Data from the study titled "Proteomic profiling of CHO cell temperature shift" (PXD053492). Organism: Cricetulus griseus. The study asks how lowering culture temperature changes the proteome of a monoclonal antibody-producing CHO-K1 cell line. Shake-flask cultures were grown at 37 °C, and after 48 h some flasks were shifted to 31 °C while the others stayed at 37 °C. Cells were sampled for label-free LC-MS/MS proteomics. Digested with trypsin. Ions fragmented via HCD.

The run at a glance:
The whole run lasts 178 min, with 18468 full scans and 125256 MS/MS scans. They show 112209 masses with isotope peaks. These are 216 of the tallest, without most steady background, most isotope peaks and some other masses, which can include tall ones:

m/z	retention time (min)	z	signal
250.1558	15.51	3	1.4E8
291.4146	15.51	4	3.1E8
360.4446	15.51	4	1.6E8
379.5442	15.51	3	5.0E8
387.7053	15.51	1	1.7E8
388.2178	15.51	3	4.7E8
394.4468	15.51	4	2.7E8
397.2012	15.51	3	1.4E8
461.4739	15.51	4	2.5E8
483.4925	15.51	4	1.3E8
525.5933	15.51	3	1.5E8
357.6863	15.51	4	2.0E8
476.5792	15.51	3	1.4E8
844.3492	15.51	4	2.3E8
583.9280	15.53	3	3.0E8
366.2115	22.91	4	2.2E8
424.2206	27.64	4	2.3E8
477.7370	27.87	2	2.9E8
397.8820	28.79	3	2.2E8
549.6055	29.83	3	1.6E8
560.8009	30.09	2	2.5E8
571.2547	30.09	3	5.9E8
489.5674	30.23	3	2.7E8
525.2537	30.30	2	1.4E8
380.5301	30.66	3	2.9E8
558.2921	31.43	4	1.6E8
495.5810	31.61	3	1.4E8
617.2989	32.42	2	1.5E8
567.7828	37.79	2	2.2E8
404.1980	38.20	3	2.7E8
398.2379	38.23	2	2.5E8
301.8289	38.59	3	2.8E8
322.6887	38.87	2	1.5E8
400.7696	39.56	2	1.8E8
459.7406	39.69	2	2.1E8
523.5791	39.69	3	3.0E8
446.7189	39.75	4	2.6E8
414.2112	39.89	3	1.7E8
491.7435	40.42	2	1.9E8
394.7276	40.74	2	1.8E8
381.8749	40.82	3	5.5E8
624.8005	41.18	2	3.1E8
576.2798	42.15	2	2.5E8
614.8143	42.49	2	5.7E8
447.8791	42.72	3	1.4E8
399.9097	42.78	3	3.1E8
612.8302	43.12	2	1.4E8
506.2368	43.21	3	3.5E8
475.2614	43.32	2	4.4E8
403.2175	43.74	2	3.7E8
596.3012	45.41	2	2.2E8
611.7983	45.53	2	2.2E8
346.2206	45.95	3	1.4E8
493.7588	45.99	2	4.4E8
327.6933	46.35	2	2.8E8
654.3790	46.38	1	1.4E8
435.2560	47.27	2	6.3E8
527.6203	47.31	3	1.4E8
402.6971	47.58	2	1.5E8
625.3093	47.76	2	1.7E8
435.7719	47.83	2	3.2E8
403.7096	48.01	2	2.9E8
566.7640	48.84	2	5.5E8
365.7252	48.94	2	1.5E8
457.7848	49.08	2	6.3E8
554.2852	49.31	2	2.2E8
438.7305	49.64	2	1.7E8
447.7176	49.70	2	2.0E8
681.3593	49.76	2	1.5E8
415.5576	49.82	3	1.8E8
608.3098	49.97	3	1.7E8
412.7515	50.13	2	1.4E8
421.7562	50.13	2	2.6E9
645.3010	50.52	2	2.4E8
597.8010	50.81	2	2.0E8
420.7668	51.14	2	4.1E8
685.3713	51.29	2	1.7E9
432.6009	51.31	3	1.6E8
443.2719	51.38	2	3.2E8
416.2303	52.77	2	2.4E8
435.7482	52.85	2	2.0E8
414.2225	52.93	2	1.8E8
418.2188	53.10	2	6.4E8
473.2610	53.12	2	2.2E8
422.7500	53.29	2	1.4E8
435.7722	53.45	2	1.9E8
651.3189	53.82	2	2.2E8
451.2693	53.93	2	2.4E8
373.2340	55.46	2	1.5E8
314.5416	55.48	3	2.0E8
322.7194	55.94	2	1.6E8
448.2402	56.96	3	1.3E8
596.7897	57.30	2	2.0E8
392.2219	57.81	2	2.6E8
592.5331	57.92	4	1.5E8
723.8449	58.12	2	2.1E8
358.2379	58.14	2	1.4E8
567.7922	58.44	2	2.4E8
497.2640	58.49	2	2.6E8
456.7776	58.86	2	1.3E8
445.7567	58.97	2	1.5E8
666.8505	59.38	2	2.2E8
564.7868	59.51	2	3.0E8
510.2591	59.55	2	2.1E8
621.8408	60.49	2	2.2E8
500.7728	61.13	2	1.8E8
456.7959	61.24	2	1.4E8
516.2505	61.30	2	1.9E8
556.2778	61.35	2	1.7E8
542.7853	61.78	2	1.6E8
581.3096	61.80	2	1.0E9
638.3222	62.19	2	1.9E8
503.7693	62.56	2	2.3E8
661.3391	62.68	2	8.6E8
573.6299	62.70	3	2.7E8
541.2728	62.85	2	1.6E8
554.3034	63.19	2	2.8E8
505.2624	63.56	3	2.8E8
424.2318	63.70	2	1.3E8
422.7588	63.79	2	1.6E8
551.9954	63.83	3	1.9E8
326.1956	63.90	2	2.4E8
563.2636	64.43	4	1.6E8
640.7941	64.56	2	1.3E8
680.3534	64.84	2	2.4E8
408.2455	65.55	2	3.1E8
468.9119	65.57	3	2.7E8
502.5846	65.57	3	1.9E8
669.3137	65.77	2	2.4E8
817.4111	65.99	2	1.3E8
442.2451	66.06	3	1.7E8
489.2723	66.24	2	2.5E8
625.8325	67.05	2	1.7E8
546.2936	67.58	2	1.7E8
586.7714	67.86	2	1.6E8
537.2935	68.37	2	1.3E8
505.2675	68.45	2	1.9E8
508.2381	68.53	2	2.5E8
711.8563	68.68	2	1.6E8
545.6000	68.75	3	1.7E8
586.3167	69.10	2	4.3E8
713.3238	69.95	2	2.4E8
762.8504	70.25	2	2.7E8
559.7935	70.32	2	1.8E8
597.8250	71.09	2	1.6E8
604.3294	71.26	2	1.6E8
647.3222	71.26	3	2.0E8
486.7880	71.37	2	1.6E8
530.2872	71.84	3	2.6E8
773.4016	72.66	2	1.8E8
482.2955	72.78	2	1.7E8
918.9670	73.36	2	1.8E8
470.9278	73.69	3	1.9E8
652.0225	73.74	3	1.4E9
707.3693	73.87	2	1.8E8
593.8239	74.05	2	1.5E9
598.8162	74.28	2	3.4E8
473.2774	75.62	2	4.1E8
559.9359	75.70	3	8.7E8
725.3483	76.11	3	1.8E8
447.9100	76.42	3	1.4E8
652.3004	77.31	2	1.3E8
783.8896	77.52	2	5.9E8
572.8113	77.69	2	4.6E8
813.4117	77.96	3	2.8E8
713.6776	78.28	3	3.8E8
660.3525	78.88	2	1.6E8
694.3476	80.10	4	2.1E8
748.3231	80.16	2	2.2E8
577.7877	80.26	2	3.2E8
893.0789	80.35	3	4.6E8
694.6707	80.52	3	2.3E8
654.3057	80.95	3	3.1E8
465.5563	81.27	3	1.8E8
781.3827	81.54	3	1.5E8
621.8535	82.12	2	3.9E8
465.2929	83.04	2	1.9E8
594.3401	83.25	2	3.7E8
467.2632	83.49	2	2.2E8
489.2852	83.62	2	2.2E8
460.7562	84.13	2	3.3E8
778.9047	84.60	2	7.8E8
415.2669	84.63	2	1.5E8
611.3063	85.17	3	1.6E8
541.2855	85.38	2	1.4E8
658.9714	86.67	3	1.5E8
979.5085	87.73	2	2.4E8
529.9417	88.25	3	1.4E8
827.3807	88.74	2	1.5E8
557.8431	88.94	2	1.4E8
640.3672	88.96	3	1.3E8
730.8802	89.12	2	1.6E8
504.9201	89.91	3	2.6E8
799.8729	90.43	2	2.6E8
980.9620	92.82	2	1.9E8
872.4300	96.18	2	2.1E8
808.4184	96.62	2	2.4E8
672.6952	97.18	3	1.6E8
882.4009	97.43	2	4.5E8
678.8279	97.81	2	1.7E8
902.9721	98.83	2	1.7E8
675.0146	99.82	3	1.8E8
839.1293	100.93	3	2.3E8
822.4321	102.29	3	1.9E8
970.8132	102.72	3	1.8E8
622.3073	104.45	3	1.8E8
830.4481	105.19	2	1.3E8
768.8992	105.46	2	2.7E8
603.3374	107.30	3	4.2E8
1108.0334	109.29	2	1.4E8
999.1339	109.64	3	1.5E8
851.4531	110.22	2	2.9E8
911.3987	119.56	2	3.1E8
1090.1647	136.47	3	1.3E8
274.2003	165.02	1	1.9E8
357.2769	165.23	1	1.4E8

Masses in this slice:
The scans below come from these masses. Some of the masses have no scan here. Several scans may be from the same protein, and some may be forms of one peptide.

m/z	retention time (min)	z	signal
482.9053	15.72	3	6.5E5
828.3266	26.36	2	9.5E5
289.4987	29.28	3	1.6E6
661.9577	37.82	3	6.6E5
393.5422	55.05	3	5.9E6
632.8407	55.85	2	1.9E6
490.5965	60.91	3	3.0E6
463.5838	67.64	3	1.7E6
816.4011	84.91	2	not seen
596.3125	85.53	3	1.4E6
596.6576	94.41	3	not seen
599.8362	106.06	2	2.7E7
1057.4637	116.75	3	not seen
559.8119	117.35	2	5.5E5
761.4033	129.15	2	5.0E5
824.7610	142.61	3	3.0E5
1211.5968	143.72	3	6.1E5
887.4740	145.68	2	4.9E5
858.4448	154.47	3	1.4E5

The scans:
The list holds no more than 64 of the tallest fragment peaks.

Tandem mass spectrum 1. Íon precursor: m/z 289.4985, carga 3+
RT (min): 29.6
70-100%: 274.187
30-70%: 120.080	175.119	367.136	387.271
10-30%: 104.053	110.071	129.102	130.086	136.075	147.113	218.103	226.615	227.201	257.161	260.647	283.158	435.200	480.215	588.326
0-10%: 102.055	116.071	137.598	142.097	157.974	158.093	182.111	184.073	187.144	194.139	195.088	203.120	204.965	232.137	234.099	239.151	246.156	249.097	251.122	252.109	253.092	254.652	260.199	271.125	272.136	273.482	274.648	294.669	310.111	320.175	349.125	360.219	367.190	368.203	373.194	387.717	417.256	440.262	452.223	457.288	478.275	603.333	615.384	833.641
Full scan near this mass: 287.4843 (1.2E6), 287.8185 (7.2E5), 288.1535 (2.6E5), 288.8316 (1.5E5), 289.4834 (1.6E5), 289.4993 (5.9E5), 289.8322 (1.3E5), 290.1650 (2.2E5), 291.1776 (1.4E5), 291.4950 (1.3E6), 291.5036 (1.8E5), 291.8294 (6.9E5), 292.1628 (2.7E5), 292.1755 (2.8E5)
Matched peaks:
175.119	y1
274.187	y2
137.598	y2++
387.271	y3
194.139	y3++
615.384	y5
252.109	b3
367.136	b4
184.073	b4++
480.215	b5
158.093	y1-NH3
257.161	y2-NH3
234.099	b3-H2O
349.125	b4-H2O
452.223	a5
195.088	int(GH)
253.092	int(HD)
110.071	imm. H
Possible sequences:
  GGHDILVR (almost certain, 99%)
From: Coatomer subunit gamma (Copg1, G3HID3)

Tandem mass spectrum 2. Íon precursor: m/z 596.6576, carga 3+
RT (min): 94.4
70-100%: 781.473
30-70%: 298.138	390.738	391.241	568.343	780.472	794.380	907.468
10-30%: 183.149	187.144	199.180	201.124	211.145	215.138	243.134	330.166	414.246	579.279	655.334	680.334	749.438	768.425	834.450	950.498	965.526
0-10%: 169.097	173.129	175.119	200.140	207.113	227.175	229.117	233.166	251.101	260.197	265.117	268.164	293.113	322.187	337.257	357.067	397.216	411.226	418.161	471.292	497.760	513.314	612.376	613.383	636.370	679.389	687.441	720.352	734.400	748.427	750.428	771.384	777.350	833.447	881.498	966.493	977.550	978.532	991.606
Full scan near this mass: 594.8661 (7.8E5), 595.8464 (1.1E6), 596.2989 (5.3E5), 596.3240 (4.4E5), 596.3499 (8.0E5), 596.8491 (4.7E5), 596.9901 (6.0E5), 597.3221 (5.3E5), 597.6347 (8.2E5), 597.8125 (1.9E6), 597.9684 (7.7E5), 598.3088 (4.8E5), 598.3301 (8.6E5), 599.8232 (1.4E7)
Matched peaks:
260.197	y2
579.279	y5
680.334	y6
794.380	y7
907.468	y8
229.117	b2
655.334	b6
768.425	b7
881.498	b8
777.350	y7-NH3
750.428	b7-H2O
977.550	b9-NH3
201.124	a2
Possible sequences:
  DLKPSNLLLNTTCDLK (highly likely, 95%)
From: Mitogen-activated protein kinase (Mapk1, A0A8C2QMB3)

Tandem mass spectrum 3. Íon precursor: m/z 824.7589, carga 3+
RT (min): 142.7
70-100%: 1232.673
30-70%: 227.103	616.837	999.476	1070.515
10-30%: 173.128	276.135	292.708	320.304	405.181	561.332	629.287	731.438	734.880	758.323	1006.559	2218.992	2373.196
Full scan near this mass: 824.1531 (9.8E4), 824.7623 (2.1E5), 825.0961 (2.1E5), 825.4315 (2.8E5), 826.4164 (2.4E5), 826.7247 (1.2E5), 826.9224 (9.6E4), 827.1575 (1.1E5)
Matched peaks:
561.332	y5
731.438	y7
1006.559	y9
1232.673	y11
616.837	y11++
629.287	b5
758.323	b6
999.476	b8
1070.515	b9
Possible sequences:
  [-17.0265]-QEIFQEQLAAVPEFQGLGPLFK (highly likely, 90%)
From: Coatomer subunit gamma (Copg1, G3HID3)

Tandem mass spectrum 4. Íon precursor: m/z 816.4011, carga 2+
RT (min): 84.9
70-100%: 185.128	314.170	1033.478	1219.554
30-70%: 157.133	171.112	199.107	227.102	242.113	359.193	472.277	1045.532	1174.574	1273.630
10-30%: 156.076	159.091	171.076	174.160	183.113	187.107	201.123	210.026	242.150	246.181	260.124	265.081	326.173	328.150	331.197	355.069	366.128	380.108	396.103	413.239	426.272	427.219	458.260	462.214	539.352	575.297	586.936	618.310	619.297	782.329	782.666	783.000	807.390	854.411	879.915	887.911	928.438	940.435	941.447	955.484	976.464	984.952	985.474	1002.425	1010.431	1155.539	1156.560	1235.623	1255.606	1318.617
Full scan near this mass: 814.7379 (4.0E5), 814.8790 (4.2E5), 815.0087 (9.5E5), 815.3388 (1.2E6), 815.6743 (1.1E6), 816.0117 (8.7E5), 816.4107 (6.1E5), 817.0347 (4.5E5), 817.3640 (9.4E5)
Matched peaks:
462.214	y4
575.297	y5
976.464	y9
1033.478	y10
1219.554	y11
1318.617	y12
185.128	b2
314.170	b3
413.239	b4
201.123	y2-NH3
854.411	b8-NH3
157.133	a2
807.390	prec-H2O++
159.091	imm. W
Possible sequences:
  ALEVWGSQDALEDAK (highly likely, 90%)
From: DNA repair protein complementing XP-A cells homolog (Xpa, A0A8C2N254)

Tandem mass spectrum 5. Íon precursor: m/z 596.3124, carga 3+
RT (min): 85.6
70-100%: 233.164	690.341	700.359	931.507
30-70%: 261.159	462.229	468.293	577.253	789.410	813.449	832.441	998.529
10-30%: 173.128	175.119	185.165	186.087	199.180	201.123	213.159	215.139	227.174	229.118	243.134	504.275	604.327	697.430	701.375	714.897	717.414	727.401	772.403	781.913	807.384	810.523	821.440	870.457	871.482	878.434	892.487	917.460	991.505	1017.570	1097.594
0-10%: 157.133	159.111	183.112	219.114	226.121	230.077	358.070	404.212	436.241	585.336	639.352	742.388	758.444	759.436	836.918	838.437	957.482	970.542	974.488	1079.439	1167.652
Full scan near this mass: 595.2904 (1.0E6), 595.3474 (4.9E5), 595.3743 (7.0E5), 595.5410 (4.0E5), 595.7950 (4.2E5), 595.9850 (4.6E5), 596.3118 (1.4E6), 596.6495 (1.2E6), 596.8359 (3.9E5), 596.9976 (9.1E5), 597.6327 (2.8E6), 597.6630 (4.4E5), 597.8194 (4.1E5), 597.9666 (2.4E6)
Matched peaks:
175.119	y1
462.229	y4
577.253	y5
690.341	y6
789.410	y7
917.460	y8
974.488	y9
772.403	y14++
585.336	b5
700.359	b6
813.449	b7
870.457	b8
998.529	b9
1097.594	b10
742.388	b14++
Possible sequences:
  SREVLDLGQVLDTGER (almost certain, 99%)
From: Protein canopy homolog 4 isoform X1 (Cnpy4, A0A9J7JPI0)
Likely also present: FIVDLTVQEK [z=2] - b2 261.159, y3 404.212, y5 604.327, y6 717.414, y7 832.441, y8 931.507

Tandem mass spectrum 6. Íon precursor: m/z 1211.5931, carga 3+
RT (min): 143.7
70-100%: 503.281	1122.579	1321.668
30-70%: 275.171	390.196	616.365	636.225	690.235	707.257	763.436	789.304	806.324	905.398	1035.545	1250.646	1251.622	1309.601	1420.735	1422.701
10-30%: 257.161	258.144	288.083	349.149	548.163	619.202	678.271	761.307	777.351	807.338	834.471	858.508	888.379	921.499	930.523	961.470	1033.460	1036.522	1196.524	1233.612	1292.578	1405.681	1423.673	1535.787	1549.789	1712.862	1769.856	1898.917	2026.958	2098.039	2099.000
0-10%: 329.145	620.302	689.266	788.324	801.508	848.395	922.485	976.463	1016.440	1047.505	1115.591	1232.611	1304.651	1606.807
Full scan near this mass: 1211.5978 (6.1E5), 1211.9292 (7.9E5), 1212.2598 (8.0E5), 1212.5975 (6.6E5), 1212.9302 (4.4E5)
Matched peaks:
275.171	y2
390.196	y3
503.281	y4
616.365	y5
763.436	y6
834.471	y7
921.499	y8
1035.545	y9
1122.579	y10
1250.646	y11
1321.668	y12
1420.735	y13
1549.789	y14
1712.862	y15
1769.856	y16
2026.958	y18
2098.039	y19
288.083	b3
636.225	b6
707.257	b7
806.324	b8
905.398	b9
1033.460	b10
1196.524	b11
1309.601	b12
1422.701	b13
1535.787	b14
1606.807	b15
257.161	y2-H2O
258.144	y2-NH3
1232.611	y11-H2O
1233.612	y11-NH3
1304.651	y12-NH3
548.163	b5-NH3
619.202	b6-NH3
689.266	b7-H2O
690.235	b7-NH3
788.324	b8-H2O
789.304	b8-NH3
888.379	b9-NH3
1016.440	b10-NH3
1292.578	b12-NH3
1405.681	b13-NH3
329.145	int(AEQ)
349.149	int(YNA)
Possible sequences:
  DGDYNAAVVQYLLLAEQGYEVAQSNSAFILDQK (almost certain, 99%)
From: Protein sel-1 homolog 1 (Sel1l, G3HA80)

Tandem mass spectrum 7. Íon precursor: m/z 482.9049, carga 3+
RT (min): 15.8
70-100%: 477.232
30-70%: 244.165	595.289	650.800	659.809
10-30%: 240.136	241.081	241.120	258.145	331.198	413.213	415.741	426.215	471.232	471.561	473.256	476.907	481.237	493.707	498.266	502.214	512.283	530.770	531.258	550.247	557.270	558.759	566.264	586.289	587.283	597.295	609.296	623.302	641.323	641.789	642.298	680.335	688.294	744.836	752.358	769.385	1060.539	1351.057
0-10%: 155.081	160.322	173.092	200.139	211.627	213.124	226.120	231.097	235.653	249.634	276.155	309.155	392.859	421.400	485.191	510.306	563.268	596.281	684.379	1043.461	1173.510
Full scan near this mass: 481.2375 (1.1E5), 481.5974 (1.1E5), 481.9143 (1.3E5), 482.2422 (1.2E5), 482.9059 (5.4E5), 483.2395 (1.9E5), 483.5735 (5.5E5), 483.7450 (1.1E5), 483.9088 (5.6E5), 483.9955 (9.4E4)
Matched peaks:
331.198	y3
415.741	y7++
473.256	y8++
530.770	y9++
595.289	y10++
659.809	y11++
258.145	b2
502.214	b4
558.759	b9++
650.800	b11++
586.289	y10-H2O++
240.136	b2-H2O
241.120	b2-NH3
485.191	b4-NH3
493.707	b8-NH3++
550.247	b9-NH3++
642.298	b11-NH3++
476.907	prec-H2O+++
477.232	prec-NH3+++
231.097	int(TE)
Possible sequences:
  KEEDDTERLPSK (almost certain, 99%)
From: Protein canopy homolog 4 isoform X1 (Cnpy4, A0A9J7JPI0)

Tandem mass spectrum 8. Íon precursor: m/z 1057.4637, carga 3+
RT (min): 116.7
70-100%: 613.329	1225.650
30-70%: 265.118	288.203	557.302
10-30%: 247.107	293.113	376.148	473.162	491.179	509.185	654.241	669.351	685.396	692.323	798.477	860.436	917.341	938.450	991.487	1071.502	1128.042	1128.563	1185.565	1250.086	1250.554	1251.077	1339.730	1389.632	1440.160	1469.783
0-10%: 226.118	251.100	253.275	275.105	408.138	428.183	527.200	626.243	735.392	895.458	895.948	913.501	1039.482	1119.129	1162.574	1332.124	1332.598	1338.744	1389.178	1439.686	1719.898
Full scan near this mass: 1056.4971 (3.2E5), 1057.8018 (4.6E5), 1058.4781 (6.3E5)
Matched peaks:
288.203	y2
557.302	y5
685.396	y6
798.477	y7
913.501	y8
1225.650	y11
613.329	y11++
1338.744	y12
1469.783	y13
735.392	y13++
1719.898	y15
860.436	y15++
991.487	y17++
1071.502	y18++
1128.042	y19++
1185.565	y20++
1250.086	y21++
293.113	b2
509.185	b4
275.105	b2-H2O
376.148	b3-H2O
491.179	b4-H2O
654.241	b5-H2O
265.118	a2
251.100	int(SY)
408.138	int(DYE)
669.351	int(PTNDLK)
Possible sequences:
  EYTDYEDLC[+57.0215]FDSYMIPTNDLKPGDLR (almost certain, 99%)
From: Cytochrome c oxidase subunit 2 (COX2, Q8WBA9)

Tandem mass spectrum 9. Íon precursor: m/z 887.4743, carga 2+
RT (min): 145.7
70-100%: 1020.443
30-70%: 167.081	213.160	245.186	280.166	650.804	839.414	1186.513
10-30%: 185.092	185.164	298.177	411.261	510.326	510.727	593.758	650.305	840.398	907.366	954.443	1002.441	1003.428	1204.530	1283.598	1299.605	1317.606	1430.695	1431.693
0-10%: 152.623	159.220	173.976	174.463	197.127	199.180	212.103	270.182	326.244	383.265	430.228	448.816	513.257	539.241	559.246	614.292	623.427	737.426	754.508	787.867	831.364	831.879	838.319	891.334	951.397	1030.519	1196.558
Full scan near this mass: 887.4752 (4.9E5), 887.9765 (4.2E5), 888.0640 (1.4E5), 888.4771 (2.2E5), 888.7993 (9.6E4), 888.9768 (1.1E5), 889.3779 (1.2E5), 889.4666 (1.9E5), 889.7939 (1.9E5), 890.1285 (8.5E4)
Matched peaks:
245.186	y2
754.508	y7
907.366	b8
1020.443	b9
1204.530	b11
1317.606	b12
1430.695	b13
326.244	y3-H2O
1002.441	b9-H2O
1003.428	b9-NH3
1186.513	b11-H2O
1299.605	b12-H2O
280.166	int(LPS-H2O)
298.177	int(LPS)
411.261	int(LPSI)
510.326	int(PSILV)
1431.693	b13 isotope
Possible sequences:
  FGAQNEEMLPSILVLL (highly likely, 90%)
From: Coatomer subunit gamma (Copg1, G3HID3)

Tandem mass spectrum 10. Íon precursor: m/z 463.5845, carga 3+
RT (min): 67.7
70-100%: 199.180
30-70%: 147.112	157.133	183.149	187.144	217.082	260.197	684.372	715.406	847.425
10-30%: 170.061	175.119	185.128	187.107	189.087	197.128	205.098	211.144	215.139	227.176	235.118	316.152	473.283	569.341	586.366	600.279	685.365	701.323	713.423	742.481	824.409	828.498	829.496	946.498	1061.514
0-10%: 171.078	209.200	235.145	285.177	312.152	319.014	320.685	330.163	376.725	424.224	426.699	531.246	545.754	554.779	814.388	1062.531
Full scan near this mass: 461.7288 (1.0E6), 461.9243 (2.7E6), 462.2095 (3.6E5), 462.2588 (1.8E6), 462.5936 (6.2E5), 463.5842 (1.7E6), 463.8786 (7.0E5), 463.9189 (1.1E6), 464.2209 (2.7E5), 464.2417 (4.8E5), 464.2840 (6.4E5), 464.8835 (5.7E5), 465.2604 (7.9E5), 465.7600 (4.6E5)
Matched peaks:
147.112	y1
569.341	y5
285.177	y5++
684.372	y6
847.425	y7
424.224	y7++
946.498	y8
1061.514	y9
227.176	b2
199.180	a2
316.152	int(TDV)
Possible sequences:
  LLTDVYDAHLTK (almost certain, 99%)
From: Mitochondrial mRNA pseudouridine synthase TRUB2 isoform X2 (Trub2, A0A8C2N233)

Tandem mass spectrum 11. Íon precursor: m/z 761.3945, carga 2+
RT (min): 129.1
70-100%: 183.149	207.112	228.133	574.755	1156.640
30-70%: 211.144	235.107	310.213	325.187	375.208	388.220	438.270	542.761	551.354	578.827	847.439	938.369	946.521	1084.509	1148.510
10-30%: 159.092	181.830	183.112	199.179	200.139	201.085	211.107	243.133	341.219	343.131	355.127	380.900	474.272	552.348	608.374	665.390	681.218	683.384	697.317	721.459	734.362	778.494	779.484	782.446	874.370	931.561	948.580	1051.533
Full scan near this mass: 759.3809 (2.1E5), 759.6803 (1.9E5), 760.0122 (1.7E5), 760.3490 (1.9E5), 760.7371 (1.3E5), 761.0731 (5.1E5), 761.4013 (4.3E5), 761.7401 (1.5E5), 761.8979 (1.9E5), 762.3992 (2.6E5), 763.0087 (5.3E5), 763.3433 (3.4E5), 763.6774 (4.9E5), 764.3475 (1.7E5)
Matched peaks:
375.208	y3
474.272	y4
734.362	y6
847.439	y7
946.521	y8
1156.640	y10
578.827	y10++
235.107	b2
207.112	a2
310.213	int(PIV)
683.384	int(PIVLEM)
Possible sequences:
  SFMPIVLEMVPMK (almost certain, 99%)
From: Cytochrome c oxidase subunit 2 (COX2, Q8WBA9)

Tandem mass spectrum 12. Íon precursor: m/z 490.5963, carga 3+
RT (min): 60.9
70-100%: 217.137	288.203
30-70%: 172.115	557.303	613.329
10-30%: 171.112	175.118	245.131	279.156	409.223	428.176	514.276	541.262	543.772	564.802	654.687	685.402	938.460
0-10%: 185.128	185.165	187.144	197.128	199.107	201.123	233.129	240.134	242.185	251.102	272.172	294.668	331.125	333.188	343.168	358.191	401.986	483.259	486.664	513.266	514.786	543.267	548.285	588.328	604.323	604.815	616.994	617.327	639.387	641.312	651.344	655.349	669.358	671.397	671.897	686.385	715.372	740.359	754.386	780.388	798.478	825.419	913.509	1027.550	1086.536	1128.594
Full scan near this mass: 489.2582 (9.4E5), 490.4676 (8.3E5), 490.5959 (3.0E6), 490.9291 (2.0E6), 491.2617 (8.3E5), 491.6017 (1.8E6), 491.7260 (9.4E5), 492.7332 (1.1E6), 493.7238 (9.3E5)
Relative to scan 8, the neutral mass is about 1700.60 Da lighter. Recurring here: scan 8's y2, y5, y6, y7, y8 and y11++.
Matched peaks:
175.118	y1
288.203	y2
557.303	y5
279.156	y5++
685.402	y6
798.478	y7
913.509	y8
1027.550	y9
514.276	y9++
1128.594	y10
564.802	y10++
613.329	y11++
409.223	y11+++
245.131	b2
604.323	y11-H2O++
604.815	y11-NH3++
217.137	a2
171.112	int(PT-CO)
199.107	int(PT)
242.185	int(LK)
331.125	int(TND)
428.176	int(PTND)
541.262	int(PTNDL)
669.358	int(PTNDLK)
Possible sequences:
  MIPTNDLKPGDLR (almost certain, 99%)
From: Cytochrome c oxidase subunit 2 (COX2, Q8WBA9)

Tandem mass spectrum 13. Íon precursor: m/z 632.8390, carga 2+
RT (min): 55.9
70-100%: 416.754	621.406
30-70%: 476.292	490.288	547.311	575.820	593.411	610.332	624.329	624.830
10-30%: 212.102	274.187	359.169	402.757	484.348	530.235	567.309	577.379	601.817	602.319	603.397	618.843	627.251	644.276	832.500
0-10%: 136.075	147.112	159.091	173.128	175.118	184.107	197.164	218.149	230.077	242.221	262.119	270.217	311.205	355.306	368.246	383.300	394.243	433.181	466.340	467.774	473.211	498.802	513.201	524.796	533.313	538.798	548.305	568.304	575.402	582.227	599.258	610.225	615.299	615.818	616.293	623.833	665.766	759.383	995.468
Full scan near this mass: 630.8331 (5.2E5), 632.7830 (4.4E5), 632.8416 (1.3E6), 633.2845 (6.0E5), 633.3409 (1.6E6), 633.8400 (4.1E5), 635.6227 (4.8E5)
Matched peaks: nothing assigned
Possible sequences: no peptide assigned

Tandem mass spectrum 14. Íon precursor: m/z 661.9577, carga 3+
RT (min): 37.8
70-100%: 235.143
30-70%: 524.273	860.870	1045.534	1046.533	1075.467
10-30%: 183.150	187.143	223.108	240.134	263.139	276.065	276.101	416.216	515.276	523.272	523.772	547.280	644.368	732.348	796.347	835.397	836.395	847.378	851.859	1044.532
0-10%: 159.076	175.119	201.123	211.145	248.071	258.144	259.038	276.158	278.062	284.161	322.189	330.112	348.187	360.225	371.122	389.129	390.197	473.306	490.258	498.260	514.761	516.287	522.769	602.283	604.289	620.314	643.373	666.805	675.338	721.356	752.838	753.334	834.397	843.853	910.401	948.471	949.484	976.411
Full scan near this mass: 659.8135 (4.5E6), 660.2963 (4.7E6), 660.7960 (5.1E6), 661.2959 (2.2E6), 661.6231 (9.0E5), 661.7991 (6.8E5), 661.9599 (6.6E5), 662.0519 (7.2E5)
Matched peaks:
276.158	y2
390.197	y3
732.348	y6
847.378	y7
1075.467	y9
602.283	y10++
666.805	y11++
752.838	y13++
796.347	y14++
860.870	y15++
910.401	y16++
263.139	b2
258.144	y2-H2O
851.859	y15-H2O++
235.143	a2
389.129	int(ESGD)
753.334	y13++ isotope
Possible sequences:
  YVESGDEKPMDENVNEK via the M+1 peak (almost certain, 99%)
From: Transcriptional regulator ATRX (I79_012480, G3HNY0)

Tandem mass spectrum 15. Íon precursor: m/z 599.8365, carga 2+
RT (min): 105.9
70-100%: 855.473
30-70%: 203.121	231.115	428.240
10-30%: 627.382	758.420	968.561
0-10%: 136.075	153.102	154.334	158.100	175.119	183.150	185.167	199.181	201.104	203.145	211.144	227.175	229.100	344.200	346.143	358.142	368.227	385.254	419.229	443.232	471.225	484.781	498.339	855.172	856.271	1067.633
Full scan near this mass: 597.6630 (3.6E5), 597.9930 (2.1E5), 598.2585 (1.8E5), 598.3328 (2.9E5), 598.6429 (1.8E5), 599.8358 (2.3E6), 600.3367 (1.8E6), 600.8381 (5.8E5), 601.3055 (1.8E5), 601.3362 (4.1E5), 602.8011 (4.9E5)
Matched peaks:
175.119	y1
385.254	y3
498.339	y4
627.382	y5
758.420	y6
855.473	y7
428.240	y7++
968.561	y8
484.781	y8++
1067.633	y9
231.115	b2
344.200	b3
368.227	y3-NH3
203.121	a2
183.150	int(LP-CO)
201.104	int(PM-CO)
211.144	int(LP)
229.100	int(PM)
358.142	int(PME)
471.225	int(LPME)
Possible sequences:
  MVLPMELPIR (almost certain, 99%)
From: Cytochrome c oxidase subunit 2 (COX2, Q8WBA9)

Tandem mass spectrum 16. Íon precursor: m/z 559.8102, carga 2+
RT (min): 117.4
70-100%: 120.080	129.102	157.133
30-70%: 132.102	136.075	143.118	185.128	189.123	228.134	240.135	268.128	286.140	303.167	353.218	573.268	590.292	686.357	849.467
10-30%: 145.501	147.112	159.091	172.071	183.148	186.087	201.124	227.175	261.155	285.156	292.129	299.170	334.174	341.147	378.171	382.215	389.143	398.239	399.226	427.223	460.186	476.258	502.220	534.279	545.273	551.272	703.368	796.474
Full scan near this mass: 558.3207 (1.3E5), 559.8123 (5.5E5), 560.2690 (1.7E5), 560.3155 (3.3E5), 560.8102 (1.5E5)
Matched peaks:
132.102	y1
189.123	y2
303.167	y3
185.128	b2
299.170	b3
590.292	b6
285.156	y3-H2O
286.140	y3-NH3
398.239	y4-H2O
399.226	y4-NH3
573.268	b6-NH3
157.133	a2
292.129	int(AGY)
334.174	int(GYI)
136.075	imm. Y
Possible sequences:
  ALNAGYILNGL (almost certain, 99%)
From: Coatomer subunit gamma (Copg1, G3HID3)

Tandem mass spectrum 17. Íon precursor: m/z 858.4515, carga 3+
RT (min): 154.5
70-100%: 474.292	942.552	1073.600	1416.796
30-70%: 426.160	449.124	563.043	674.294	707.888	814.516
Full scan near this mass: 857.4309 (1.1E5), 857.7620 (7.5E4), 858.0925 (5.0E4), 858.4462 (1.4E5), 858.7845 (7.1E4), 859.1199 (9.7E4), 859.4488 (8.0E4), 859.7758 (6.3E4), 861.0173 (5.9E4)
Matched peaks:
474.292	y4
814.516	y7
942.552	y8
1073.600	y9
1416.796	y12
674.294	b6
Possible sequences:
  NTTEEVIQELTELMQQLVDIVK (highly likely, 90%)
From: Ring finger protein 135 (I79_001058, G3GTS0)

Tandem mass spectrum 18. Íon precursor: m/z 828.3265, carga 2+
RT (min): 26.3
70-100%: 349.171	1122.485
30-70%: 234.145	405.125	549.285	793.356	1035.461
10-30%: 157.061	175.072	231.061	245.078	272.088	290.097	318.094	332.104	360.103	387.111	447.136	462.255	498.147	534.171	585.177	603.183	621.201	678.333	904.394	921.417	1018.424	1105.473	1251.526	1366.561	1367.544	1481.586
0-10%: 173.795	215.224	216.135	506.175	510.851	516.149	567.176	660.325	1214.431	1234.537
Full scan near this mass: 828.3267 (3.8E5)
Matched peaks:
234.145	y2
349.171	y3
462.255	y4
549.285	y5
678.333	y6
793.356	y7
921.417	y8
1035.461	y9
1122.485	y10
1251.526	y11
1366.561	y12
1481.586	y13
175.072	b2
290.097	b3
405.125	b4
534.171	b5
621.201	b6
216.135	y2-H2O
660.325	y6-H2O
904.394	y8-NH3
1018.424	y9-NH3
1105.473	y10-NH3
157.061	b2-H2O
272.088	b3-H2O
387.111	b4-H2O
516.149	b5-H2O
603.183	b6-H2O
506.175	a5
231.061	int(DD)
245.078	int(DE)
318.094	int(SDD)
360.103	int(DDE)
447.136	int(SDDE)
Possible sequences:
  SSDDESNQDESIDSK (almost certain, 99%)
From: Protein sel-1 homolog 1 (Sel1l, G3HA80)

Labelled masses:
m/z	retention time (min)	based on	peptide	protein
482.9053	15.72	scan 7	KEEDDTERLPSK	Cnpy4
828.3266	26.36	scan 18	SSDDESNQDESIDSK	Sel1l
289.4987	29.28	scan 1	GGHDILVR	Copg1
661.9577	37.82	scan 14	YVESGDEKPMDENVNEK via the M+1 peak	Transcriptional regulator ATRX (G3HNY0)
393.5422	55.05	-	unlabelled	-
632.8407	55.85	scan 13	unlabelled	-
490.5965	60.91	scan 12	MIPTNDLKPGDLR	COX2
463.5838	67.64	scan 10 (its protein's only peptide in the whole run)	LLTDVYDAHLTK	Trub2 (rests on one peptide)
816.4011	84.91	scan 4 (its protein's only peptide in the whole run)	ALEVWGSQDALEDAK	Xpa (rests on one peptide)
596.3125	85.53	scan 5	SREVLDLGQVLDTGER	Cnpy4
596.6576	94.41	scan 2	DLKPSNLLLNTTCDLK	Mapk1
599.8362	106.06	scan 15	MVLPMELPIR	COX2
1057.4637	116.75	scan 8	EYTDYEDLC[+57.0215]FDSYMIPTNDLKPGDLR	COX2
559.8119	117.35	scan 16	ALNAGYILNGL	Copg1
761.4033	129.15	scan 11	SFMPIVLEMVPMK	COX2
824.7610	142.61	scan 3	[-17.0265]-QEIFQEQLAAVPEFQGLGPLFK	Copg1
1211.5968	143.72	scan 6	DGDYNAAVVQYLLLAEQGYEVAQSNSAFILDQK	Sel1l
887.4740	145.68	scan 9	FGAQNEEMLPSILVLL	Copg1
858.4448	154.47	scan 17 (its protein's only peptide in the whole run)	NTTEEVIQELTELMQQLVDIVK	Ring finger protein 135 (G3GTS0) (rests on one peptide)

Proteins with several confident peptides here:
- Scans 1, 3, 9 and 16: 4 peptides of Coatomer subunit gamma (Copg1, G3HID3). These scans cover residues 498-513, 541-551, 610-631 and 836-843 of its 874 residues.
- Scans 5 and 7: 2 peptides of Protein canopy homolog 4 isoform X1 (Cnpy4, A0A9J7JPI0). These scans cover residues 32-43 and 64-79 of its 242 residues.
- Scans 6 and 18: 2 peptides of Protein sel-1 homolog 1 (Sel1l, G3HA80). These scans cover residues 22-36 and 568-600 of its 794 residues.
- Scans 8, 11, 12 and 15: 4 peptides of Cytochrome c oxidase subunit 2 (COX2, Q8WBA9). These scans cover residues 109-134, 142-151 and 205-217 of its 227 residues.